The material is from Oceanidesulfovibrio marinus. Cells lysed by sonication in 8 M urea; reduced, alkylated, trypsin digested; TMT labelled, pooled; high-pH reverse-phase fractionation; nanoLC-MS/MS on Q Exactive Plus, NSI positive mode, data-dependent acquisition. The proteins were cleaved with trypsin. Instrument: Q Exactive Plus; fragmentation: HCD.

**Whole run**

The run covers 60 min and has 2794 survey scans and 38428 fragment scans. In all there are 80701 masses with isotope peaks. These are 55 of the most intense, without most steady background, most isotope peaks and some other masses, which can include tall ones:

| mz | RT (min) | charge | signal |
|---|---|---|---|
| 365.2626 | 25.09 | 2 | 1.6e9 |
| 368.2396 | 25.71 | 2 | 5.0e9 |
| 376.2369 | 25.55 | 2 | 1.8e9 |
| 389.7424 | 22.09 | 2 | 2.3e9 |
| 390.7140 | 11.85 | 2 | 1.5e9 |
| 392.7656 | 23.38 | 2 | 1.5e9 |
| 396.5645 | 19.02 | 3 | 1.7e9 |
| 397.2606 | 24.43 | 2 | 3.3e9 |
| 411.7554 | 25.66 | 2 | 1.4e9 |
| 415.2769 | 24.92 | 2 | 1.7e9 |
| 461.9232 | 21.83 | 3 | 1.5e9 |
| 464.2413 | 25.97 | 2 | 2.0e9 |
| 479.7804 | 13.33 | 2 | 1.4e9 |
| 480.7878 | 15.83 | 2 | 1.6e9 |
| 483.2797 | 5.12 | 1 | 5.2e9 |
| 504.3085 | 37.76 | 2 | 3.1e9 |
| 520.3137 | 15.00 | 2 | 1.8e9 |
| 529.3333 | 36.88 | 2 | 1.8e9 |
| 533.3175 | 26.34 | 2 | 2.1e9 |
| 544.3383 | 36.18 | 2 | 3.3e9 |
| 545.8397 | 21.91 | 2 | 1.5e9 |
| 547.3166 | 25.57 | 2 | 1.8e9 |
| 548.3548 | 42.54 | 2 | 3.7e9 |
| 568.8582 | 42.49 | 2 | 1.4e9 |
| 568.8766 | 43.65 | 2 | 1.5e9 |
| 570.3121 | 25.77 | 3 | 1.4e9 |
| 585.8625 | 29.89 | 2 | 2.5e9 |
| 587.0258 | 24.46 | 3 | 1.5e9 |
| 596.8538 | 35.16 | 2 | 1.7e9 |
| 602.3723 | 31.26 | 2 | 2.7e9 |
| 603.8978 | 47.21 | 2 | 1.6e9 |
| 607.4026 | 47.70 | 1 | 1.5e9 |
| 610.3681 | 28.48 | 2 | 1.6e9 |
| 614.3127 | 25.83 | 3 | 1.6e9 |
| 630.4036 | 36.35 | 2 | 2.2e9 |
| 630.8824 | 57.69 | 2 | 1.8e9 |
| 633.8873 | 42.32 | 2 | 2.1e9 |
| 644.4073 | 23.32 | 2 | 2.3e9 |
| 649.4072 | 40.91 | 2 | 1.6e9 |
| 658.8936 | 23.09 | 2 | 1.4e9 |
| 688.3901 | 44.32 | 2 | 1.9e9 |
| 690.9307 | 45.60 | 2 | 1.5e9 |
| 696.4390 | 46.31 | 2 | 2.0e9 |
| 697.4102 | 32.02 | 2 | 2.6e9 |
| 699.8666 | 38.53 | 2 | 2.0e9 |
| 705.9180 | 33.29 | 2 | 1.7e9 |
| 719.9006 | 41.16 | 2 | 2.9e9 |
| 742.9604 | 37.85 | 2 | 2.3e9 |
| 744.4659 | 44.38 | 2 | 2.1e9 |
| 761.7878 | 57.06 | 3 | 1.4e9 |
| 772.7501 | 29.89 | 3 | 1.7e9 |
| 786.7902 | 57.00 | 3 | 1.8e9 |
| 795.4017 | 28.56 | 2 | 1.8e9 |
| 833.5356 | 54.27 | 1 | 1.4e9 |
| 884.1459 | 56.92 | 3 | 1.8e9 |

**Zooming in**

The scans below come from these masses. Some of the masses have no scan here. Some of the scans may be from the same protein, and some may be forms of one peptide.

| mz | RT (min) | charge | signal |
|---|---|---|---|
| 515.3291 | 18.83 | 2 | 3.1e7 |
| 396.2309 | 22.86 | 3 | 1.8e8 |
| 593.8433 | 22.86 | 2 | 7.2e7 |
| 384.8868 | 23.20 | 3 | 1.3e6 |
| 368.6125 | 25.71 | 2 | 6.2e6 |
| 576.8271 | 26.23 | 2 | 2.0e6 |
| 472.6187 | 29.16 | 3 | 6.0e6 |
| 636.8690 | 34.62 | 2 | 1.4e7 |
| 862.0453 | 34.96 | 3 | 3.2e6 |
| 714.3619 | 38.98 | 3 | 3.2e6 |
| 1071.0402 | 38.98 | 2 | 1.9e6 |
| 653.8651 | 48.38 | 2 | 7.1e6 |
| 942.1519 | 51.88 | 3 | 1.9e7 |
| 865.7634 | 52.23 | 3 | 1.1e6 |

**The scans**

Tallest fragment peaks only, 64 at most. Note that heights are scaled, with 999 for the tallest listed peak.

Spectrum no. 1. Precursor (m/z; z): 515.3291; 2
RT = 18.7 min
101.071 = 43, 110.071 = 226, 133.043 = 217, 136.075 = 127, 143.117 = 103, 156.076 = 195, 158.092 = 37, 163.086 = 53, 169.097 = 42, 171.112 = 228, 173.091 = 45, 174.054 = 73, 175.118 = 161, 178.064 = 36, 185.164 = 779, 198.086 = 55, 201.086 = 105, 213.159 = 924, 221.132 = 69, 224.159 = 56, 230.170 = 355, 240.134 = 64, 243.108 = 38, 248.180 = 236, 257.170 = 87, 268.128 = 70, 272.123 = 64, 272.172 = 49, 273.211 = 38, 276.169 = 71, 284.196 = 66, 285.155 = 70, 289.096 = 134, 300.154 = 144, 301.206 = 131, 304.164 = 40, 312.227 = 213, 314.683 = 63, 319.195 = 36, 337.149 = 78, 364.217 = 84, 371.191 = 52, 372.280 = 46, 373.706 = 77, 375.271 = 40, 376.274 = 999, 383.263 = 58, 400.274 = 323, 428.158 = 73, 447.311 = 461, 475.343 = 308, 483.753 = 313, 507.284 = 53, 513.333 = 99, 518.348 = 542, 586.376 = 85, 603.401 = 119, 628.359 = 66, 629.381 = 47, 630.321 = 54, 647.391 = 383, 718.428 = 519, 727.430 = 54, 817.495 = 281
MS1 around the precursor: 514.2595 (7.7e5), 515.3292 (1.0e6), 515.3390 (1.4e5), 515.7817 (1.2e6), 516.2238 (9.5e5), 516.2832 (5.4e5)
Candidate: VIVAEAAK[+229.1629]
ID confidence: 0.99
Runners-up: none close
What each peak is: 143.117 -> int VA-CO, 171.112 -> int VA, 173.091 -> int AE-CO, 185.164 -> a2, 201.086 -> int AE, 213.159 -> b2, 230.170 -> tag ion, 272.123 -> int AEA, 284.196 -> int IVA, 300.154 -> int VAE, 312.227 -> b3, 371.191 -> int VAEA, 376.274 -> y1, 383.263 -> b4, 447.311 -> y2, 518.348 -> y3, 629.381 -> y4-H2O, 647.391 -> y4, 718.428 -> y5, 817.495 -> y6

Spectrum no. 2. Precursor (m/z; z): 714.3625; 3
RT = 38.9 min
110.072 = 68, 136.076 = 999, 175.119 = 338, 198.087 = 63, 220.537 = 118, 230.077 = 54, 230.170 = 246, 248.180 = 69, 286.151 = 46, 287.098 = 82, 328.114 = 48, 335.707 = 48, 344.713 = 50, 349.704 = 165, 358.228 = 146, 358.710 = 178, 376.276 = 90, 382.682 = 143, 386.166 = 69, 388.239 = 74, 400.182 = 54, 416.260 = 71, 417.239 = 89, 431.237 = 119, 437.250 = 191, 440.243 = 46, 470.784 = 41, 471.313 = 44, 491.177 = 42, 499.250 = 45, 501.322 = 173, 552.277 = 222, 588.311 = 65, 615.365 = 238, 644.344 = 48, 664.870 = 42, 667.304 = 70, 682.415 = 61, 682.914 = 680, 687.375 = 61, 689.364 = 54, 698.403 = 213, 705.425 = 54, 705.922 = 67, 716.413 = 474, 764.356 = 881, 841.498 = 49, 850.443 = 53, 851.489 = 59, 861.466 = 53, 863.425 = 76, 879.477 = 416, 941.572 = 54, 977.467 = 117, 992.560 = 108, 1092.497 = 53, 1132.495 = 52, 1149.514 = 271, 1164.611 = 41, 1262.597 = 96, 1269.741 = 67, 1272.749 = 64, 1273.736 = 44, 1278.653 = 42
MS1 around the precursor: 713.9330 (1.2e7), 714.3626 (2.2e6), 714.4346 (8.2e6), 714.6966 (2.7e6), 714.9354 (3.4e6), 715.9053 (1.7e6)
Candidate: [+229.1629]-SAINTYIGDNVPDDYVR
ID confidence: 0.99
Runners-up: none close
What each peak is: 136.076 -> immonium Y, 175.119 -> y1, 230.077 -> int DN, 230.170 -> tag ion, 287.098 -> int GDN, 328.114 -> int PDD, 382.682 -> y6^2, 386.166 -> int GDNV, 388.239 -> b2, 400.182 -> int IGDN, 437.250 -> y3, 491.177 -> int PDDY, 501.322 -> b3, 552.277 -> y4, 615.365 -> b4, 667.304 -> y5, 698.403 -> b5-H2O, 716.413 -> b5, 764.356 -> y6, 861.466 -> b6-H2O, 863.425 -> y7, 879.477 -> b6, 977.467 -> y8, 992.560 -> b7, 1092.497 -> y9, 1132.495 -> y10-NH3, 1149.514 -> y10, 1164.611 -> b9, 1262.597 -> y11, 1278.653 -> b10

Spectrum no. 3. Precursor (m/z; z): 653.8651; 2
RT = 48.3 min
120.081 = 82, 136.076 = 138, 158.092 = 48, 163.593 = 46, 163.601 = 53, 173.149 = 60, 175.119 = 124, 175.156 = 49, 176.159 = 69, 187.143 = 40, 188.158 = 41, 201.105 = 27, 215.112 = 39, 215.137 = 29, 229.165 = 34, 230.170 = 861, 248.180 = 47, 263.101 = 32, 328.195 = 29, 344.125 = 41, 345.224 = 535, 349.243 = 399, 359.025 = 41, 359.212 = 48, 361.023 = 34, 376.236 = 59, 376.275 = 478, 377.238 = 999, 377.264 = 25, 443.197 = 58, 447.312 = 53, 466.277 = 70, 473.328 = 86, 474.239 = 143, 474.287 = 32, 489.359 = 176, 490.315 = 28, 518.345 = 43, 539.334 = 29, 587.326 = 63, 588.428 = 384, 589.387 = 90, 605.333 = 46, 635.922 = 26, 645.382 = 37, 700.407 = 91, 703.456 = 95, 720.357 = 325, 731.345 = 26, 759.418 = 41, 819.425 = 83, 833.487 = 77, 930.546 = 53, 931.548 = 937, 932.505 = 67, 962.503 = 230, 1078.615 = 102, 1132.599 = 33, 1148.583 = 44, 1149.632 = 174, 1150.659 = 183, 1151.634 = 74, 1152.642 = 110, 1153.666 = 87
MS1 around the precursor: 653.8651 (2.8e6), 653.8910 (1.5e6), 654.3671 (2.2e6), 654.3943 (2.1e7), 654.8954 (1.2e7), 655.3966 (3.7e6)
Candidate: [+229.1629]-EDLIFDLGR
ID confidence: 0.99
Runners-up: none close
What each peak is: 120.081 -> immonium F, 158.092 -> y1-NH3, 175.119 -> y1, 215.112 -> y2-NH3, 230.170 -> tag ion, 328.195 -> y3-NH3, 345.224 -> y3, 359.212 -> b1, 474.239 -> b2, 587.326 -> b3, 700.407 -> b4, 833.487 -> y7, 962.503 -> b6, 1132.599 -> b8
Further peaks fit a co-eluting peptide: [+229.1629]-FPMDVIK[+229.1629] (2+), giving 376.275 -> y1, 474.287 -> b2, 489.359 -> y2, 588.428 -> y3, 605.333 -> b3, 703.456 -> y4, 720.357 -> b4, 819.425 -> b5, 931.548 -> y6, 932.505 -> b6

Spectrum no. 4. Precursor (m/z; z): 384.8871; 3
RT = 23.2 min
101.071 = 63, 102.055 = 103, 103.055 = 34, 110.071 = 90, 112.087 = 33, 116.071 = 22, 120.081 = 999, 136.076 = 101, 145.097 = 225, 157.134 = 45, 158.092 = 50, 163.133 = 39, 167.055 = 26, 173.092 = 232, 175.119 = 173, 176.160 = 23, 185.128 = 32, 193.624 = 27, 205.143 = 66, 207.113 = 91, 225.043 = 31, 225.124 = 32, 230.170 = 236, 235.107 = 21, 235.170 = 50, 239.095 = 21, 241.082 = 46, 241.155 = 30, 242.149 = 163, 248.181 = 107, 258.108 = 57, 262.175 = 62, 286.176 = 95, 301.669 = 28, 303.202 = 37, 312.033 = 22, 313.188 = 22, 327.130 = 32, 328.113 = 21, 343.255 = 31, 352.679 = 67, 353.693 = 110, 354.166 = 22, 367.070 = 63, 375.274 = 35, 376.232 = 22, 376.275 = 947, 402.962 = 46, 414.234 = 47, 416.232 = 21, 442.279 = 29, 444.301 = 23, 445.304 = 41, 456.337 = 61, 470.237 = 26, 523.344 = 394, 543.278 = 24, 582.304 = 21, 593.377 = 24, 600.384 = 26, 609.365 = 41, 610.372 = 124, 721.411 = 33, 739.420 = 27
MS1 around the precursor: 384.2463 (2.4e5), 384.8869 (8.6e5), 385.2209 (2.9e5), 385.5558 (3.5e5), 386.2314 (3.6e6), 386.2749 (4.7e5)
Candidate: TALQESFK[+229.1629]
ID confidence: 0.99
Runners-up: none close
What each peak is: 101.071 -> immonium Q, 102.055 -> immonium E, 120.081 -> immonium F, 145.097 -> a2, 157.134 -> int AL-CO, 173.092 -> b2, 185.128 -> int AL, 207.113 -> int SF-CO, 230.170 -> tag ion, 235.107 -> int SF, 242.149 -> int LQ, 258.108 -> int QE, 262.175 -> y2^2, 286.176 -> b3, 313.188 -> int ALQ, 376.275 -> y1, 414.234 -> b4, 523.344 -> y2, 543.278 -> b5, 610.372 -> y3, 721.411 -> y4-H2O, 739.420 -> y4

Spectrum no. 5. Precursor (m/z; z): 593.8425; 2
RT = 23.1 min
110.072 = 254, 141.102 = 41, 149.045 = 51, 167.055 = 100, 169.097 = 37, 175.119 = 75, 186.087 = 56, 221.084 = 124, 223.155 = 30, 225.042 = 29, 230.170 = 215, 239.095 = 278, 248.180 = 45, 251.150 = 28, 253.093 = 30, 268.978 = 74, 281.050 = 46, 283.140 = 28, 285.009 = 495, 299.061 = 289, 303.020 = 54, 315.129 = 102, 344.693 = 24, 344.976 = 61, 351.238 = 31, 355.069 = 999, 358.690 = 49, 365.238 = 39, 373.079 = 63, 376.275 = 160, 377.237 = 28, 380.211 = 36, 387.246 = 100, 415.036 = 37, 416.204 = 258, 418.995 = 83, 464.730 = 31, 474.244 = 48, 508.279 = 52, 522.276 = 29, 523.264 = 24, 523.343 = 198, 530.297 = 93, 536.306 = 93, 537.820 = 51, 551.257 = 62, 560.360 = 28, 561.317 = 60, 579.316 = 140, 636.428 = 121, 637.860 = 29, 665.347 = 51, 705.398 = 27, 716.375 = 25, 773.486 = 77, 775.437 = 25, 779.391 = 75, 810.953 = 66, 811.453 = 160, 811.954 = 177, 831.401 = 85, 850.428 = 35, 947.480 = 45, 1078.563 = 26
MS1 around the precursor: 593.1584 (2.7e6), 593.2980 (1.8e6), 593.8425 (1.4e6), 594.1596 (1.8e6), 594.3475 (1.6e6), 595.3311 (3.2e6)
Candidate: ANEVHIFK[+229.1629]
ID confidence: 0.99
Runners-up: none close
What each peak is: 110.072 -> immonium H, 186.087 -> b2, 230.170 -> tag ion, 315.129 -> b3, 376.275 -> y1, 387.246 -> y4^2, 523.264 -> a5, 523.343 -> y2, 551.257 -> b5, 636.428 -> y3, 773.486 -> y4

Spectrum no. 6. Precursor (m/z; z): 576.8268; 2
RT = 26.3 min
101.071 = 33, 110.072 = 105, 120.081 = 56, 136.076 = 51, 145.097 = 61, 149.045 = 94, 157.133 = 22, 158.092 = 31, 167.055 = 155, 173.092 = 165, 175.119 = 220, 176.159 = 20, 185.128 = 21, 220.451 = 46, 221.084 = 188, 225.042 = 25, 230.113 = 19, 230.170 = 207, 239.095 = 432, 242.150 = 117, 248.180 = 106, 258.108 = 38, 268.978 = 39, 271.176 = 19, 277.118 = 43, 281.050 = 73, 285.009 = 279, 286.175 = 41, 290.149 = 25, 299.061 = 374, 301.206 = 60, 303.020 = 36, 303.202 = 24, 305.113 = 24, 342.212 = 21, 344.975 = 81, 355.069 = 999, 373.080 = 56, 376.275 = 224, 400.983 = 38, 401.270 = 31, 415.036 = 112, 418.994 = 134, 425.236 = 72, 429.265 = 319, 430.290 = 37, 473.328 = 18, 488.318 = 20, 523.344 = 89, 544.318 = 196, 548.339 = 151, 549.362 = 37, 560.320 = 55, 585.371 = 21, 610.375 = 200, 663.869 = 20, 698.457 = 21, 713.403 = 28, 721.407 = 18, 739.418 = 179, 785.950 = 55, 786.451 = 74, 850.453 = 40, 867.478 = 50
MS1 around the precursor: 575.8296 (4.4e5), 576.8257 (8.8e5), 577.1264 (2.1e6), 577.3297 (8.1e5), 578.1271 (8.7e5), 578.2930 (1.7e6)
The same neutral mass as scan 4, in a different charge state, but 3 min later. Recurring here: scan 4's b2, b3, y1, y2, y3 and y4.
Candidate: TALQESFK[+229.1629]
ID confidence: 0.99
Runners-up: none close
What each peak is: 101.071 -> immonium Q, 120.081 -> immonium F, 145.097 -> a2, 173.092 -> b2, 230.170 -> tag ion, 286.175 -> b3, 376.275 -> y1, 425.236 -> y5-H2O^2, 523.344 -> y2, 610.375 -> y3, 721.407 -> y4-H2O, 739.418 -> y4, 850.453 -> y5-NH3, 867.478 -> y5

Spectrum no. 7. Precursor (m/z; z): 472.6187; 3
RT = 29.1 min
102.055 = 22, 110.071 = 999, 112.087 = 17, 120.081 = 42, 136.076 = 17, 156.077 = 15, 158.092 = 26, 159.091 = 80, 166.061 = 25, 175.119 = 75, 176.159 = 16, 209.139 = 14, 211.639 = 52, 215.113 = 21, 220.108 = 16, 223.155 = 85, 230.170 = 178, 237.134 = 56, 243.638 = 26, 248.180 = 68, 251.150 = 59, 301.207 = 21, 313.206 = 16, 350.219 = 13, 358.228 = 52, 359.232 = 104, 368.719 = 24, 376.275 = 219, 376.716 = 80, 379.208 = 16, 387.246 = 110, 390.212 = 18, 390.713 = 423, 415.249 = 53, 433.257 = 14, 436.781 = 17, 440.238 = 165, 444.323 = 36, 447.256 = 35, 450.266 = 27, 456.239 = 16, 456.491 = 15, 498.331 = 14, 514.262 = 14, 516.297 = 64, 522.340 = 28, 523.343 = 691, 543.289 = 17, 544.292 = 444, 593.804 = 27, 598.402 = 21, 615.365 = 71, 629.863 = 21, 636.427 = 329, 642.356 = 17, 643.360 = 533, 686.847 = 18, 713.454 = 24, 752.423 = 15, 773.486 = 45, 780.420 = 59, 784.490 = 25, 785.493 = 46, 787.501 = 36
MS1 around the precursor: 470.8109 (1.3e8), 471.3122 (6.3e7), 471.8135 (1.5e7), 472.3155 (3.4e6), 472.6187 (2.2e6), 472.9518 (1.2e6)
Compared with scan 5, the neutral mass is about 229.16 Da heavier. Recurring here: that scan's y1, y2, y3, y4 and y4^2. Shifted by that mass: scan 5's b2 to 415.249, b3 to 544.292, b5 to 780.420.
Candidate: [+229.1629]-ANEVHIFK[+229.1629]
ID confidence: 0.99
Runners-up: none close
What each peak is: 102.055 -> immonium E, 110.071 -> immonium H, 120.081 -> immonium F, 209.139 -> int VH-CO, 223.155 -> int HI-CO, 230.170 -> tag ion, 237.134 -> int VH, 251.150 -> int HI, 301.207 -> b1, 350.219 -> int VHI, 376.275 -> y1, 387.246 -> y4^2, 390.713 -> b5^2, 415.249 -> b2, 436.781 -> y5^2, 447.256 -> b6^2, 516.297 -> a3, 523.343 -> y2, 544.292 -> b3, 615.365 -> a4, 636.427 -> y3, 643.360 -> b4, 752.423 -> a5, 773.486 -> y4, 780.420 -> b5

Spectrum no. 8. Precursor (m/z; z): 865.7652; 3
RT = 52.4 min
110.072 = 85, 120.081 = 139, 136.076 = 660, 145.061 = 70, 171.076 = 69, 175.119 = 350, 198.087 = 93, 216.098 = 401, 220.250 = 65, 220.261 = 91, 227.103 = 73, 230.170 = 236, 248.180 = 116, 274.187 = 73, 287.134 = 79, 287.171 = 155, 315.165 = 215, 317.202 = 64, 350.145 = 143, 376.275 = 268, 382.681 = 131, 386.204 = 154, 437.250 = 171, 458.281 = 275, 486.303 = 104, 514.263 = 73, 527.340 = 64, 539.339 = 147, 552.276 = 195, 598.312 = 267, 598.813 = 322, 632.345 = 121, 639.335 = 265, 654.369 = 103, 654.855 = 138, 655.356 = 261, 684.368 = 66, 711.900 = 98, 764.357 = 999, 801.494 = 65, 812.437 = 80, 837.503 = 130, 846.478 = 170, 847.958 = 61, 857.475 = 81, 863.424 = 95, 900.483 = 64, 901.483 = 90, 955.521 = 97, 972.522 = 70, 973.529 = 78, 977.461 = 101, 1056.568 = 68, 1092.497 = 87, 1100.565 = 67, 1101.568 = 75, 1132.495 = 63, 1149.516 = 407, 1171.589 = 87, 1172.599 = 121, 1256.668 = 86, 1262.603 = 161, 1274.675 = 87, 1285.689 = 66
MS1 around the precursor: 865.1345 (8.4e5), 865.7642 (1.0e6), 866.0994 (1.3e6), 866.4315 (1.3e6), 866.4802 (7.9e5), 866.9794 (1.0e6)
Against scan 2, this peptide measures about 454.21 Da heavier. Recurring here: that scan's y4, y6, y6^2, y7, y8, y9, y10 and y11. Shifted by that mass: that scan's b3 to 955.521 (b11 here).
Candidate: SGAVAQGLSAINTYIGDNVPDDYVR
ID confidence: 0.99
Runners-up: none close
What each peak is: 136.076 -> immonium Y, 145.061 -> b2, 175.119 -> y1, 198.087 -> b3-H2O, 216.098 -> b3, 274.187 -> y2, 287.171 -> a4, 315.165 -> b4, 382.681 -> y6^2, 386.204 -> b5, 437.250 -> y3, 514.263 -> b6, 552.276 -> y4, 684.368 -> b8, 764.357 -> y6, 863.424 -> y7, 955.521 -> b11, 977.461 -> y8, 1092.497 -> y9, 1132.495 -> y10-NH3, 1149.516 -> y10, 1262.603 -> y11

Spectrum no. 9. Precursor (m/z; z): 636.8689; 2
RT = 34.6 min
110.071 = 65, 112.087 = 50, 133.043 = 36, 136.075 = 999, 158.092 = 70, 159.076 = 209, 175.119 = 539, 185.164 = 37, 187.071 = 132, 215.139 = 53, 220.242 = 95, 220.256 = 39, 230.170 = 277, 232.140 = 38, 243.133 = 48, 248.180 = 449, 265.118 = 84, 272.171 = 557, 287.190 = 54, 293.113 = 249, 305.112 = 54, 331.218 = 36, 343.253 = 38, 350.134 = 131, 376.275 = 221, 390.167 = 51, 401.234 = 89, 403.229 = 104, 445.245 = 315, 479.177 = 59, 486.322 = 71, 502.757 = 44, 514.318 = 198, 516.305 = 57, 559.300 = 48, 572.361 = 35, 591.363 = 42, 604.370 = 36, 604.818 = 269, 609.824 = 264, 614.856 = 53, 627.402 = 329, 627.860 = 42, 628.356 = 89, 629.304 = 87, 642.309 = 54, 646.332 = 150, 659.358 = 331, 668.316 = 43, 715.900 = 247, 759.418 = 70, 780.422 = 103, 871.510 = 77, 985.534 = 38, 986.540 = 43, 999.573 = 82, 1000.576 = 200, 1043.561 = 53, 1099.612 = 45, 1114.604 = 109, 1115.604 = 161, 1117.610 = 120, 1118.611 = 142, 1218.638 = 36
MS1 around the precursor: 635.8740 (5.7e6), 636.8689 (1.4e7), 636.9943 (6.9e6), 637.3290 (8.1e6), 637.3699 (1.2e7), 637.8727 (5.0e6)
Candidate: [+229.1629]-GNIIPTC[+57.0215]LR
ID confidence: 0.99
Runners-up: none close
What each peak is: 112.087 -> immonium R-NH3, 133.043 -> immonium C(cam), 158.092 -> y1-NH3, 175.119 -> y1, 230.170 -> tag ion, 287.190 -> b1, 401.234 -> b2, 486.322 -> a3, 514.318 -> b3, 627.402 -> b4, 627.860 -> prec-H2O^2, 628.356 -> prec-NH3^2, 629.304 -> y5-NH3, 646.332 -> y5, 759.418 -> y6, 985.534 -> b7, 986.540 -> y8
Further peaks fit a co-eluting peptide: [+229.1629]-TIQLADIDR (2+), giving 403.229 -> y3, 572.361 -> b3, 871.510 -> b6, 1099.612 -> b8

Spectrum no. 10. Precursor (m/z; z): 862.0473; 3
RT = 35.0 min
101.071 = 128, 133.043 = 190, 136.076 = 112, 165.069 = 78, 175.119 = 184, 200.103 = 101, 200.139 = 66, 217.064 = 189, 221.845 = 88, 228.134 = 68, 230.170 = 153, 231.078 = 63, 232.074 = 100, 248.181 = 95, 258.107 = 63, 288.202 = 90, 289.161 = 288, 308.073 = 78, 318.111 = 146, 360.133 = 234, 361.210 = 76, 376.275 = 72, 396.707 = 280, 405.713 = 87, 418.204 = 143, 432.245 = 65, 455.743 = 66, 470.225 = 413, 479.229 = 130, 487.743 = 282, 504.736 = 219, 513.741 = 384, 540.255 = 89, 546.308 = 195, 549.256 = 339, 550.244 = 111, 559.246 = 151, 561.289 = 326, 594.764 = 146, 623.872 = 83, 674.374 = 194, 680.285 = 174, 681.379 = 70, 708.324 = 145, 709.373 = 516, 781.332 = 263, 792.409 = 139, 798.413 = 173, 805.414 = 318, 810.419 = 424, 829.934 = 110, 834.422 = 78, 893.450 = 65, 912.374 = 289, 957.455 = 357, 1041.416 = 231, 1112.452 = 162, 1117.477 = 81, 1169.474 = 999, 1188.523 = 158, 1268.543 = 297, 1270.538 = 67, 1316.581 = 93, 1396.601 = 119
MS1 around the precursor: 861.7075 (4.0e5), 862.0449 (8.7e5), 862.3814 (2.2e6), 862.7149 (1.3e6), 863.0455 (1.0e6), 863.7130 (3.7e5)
Candidate: [+229.1629]-AGSTYTM[+15.9949]C[+57.0215]AQVGAEMTMMENR
ID confidence: 0.99
Runners-up: none close
What each peak is: 101.071 -> immonium Q, 133.043 -> immonium C(cam), 136.076 -> immonium Y, 175.119 -> y1, 200.103 -> int AQ, 200.139 -> int QV-CO, 228.134 -> int QV, 230.170 -> tag ion, 232.074 -> int C[+57.0215]A, 258.107 -> int GAE, 289.161 -> y2, 308.073 -> int M[+15.9949]C[+57.0215], 360.133 -> int C[+57.0215]AQ, 418.204 -> y3, 546.308 -> b4, 680.285 -> y5, 681.379 -> a5, 709.373 -> b5, 781.332 -> y6, 792.409 -> b6-H2O, 810.419 -> b6, 893.450 -> b7-CH4SO, 912.374 -> y7, 957.455 -> b7, 1041.416 -> y8, 1112.452 -> y9, 1117.477 -> b8, 1169.474 -> y10, 1188.523 -> b9, 1268.543 -> y11, 1316.581 -> b10, 1396.601 -> y12

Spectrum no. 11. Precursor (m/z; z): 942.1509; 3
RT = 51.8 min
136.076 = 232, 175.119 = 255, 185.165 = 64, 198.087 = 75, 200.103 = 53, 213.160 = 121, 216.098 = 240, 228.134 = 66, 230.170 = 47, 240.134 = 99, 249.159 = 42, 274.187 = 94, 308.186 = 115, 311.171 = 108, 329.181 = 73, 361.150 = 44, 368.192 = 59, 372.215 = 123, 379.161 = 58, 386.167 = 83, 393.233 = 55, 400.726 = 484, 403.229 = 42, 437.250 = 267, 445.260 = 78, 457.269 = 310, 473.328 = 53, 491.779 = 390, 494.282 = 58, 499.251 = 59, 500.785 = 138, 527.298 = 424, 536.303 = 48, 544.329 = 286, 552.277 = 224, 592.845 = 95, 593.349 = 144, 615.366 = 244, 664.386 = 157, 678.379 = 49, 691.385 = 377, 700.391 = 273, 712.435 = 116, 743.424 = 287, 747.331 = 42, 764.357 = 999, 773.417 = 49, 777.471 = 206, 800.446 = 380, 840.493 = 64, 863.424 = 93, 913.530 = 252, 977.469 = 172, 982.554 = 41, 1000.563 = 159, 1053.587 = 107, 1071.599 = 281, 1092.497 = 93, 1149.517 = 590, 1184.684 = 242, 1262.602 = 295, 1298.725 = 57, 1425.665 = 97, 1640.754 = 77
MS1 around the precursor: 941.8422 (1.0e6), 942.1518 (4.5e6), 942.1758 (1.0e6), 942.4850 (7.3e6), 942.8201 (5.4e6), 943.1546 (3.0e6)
Compared with scan 8, this peptide measures about 229.16 Da heavier. Recurring here: scan 8's y3, y4, y6, y7, y8, y9, y10 and y11. Shifted by that mass: scan 8's b3 to 445.260, b4 to 544.329, b5 to 615.366, b6 to 743.424, b8 to 913.530.
Candidate: [+229.1629]-SGAVAQGLSAINTYIGDNVPDDYVR
ID confidence: 0.99
Runners-up: none close
What each peak is: 136.076 -> immonium Y, 175.119 -> y1, 198.087 -> int NT-H2O, 200.103 -> int AQ, 216.098 -> int NT, 228.134 -> int IN, 230.170 -> tag ion, 274.187 -> y2, 311.171 -> int NVP, 329.181 -> int INT, 361.150 -> int NTY-H2O, 379.161 -> int NTY, 386.167 -> int GDNV, 437.250 -> y3, 445.260 -> b3, 544.329 -> b4, 552.277 -> y4, 615.366 -> b5, 743.424 -> b6, 747.331 -> y6-NH3, 764.357 -> y6, 800.446 -> b7, 863.424 -> y7, 913.530 -> b8, 977.469 -> y8, 982.554 -> b9-H2O, 1000.563 -> b9, 1053.587 -> b10-H2O, 1071.599 -> b10, 1092.497 -> y9, 1149.517 -> y10, 1184.684 -> b11, 1262.602 -> y11, 1298.725 -> b12, 1425.665 -> y12, 1640.754 -> y14

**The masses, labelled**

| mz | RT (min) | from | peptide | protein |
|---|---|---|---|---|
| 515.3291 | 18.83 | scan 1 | VIVAEAAK[+229.1629] | Adenylyl-sulfate reductase subunit alpha (A0A6P1ZPA3) |
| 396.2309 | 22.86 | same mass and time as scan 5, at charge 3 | ANEVHIFK[+229.1629] | Adenylyl-sulfate reductase subunit alpha (A0A6P1ZPA3) |
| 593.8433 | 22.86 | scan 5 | ANEVHIFK[+229.1629] | Adenylyl-sulfate reductase subunit alpha (A0A6P1ZPA3) |
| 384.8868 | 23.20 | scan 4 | TALQESFK[+229.1629] | Adenylyl-sulfate reductase subunit alpha (A0A6P1ZPA3) |
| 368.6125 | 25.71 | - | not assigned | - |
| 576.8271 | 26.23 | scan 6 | TALQESFK[+229.1629] | Adenylyl-sulfate reductase subunit alpha (A0A6P1ZPA3) |
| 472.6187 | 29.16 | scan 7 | [+229.1629]-ANEVHIFK[+229.1629] | Adenylyl-sulfate reductase subunit alpha (A0A6P1ZPA3) |
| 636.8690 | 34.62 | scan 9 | [+229.1629]-GNIIPTC[+57.0215]LR | Adenylyl-sulfate reductase subunit alpha (A0A6P1ZPA3) |
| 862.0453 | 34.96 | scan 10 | [+229.1629]-AGSTYTM[+15.9949]C[+57.0215]AQVGAEMTMMENR | Adenylyl-sulfate reductase subunit alpha (A0A6P1ZPA3) |
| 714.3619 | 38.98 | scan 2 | [+229.1629]-SAINTYIGDNVPDDYVR | Adenylyl-sulfate reductase subunit alpha (A0A6P1ZPA3) |
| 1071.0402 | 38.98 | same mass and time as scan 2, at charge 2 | [+229.1629]-SAINTYIGDNVPDDYVR | Adenylyl-sulfate reductase subunit alpha (A0A6P1ZPA3) |
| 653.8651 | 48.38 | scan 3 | [+229.1629]-EDLIFDLGR | Adenylyl-sulfate reductase subunit alpha (A0A6P1ZPA3) |
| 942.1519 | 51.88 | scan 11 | [+229.1629]-SGAVAQGLSAINTYIGDNVPDDYVR | Adenylyl-sulfate reductase subunit alpha (A0A6P1ZPA3) |
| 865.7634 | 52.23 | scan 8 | SGAVAQGLSAINTYIGDNVPDDYVR | Adenylyl-sulfate reductase subunit alpha (A0A6P1ZPA3) |

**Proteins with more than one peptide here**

- Scans 1, 2, 3, 4, 5, 6, 7, 8, 9, 10 and 11: 8 peptides of Adenylyl-sulfate reductase subunit alpha (DQK91_00230, A0A6P1ZPA3). These scans cover residues 67-91, 103-111, 172-179, 216-223, 257-277, 328-336 and 357-364 of its 664 residues.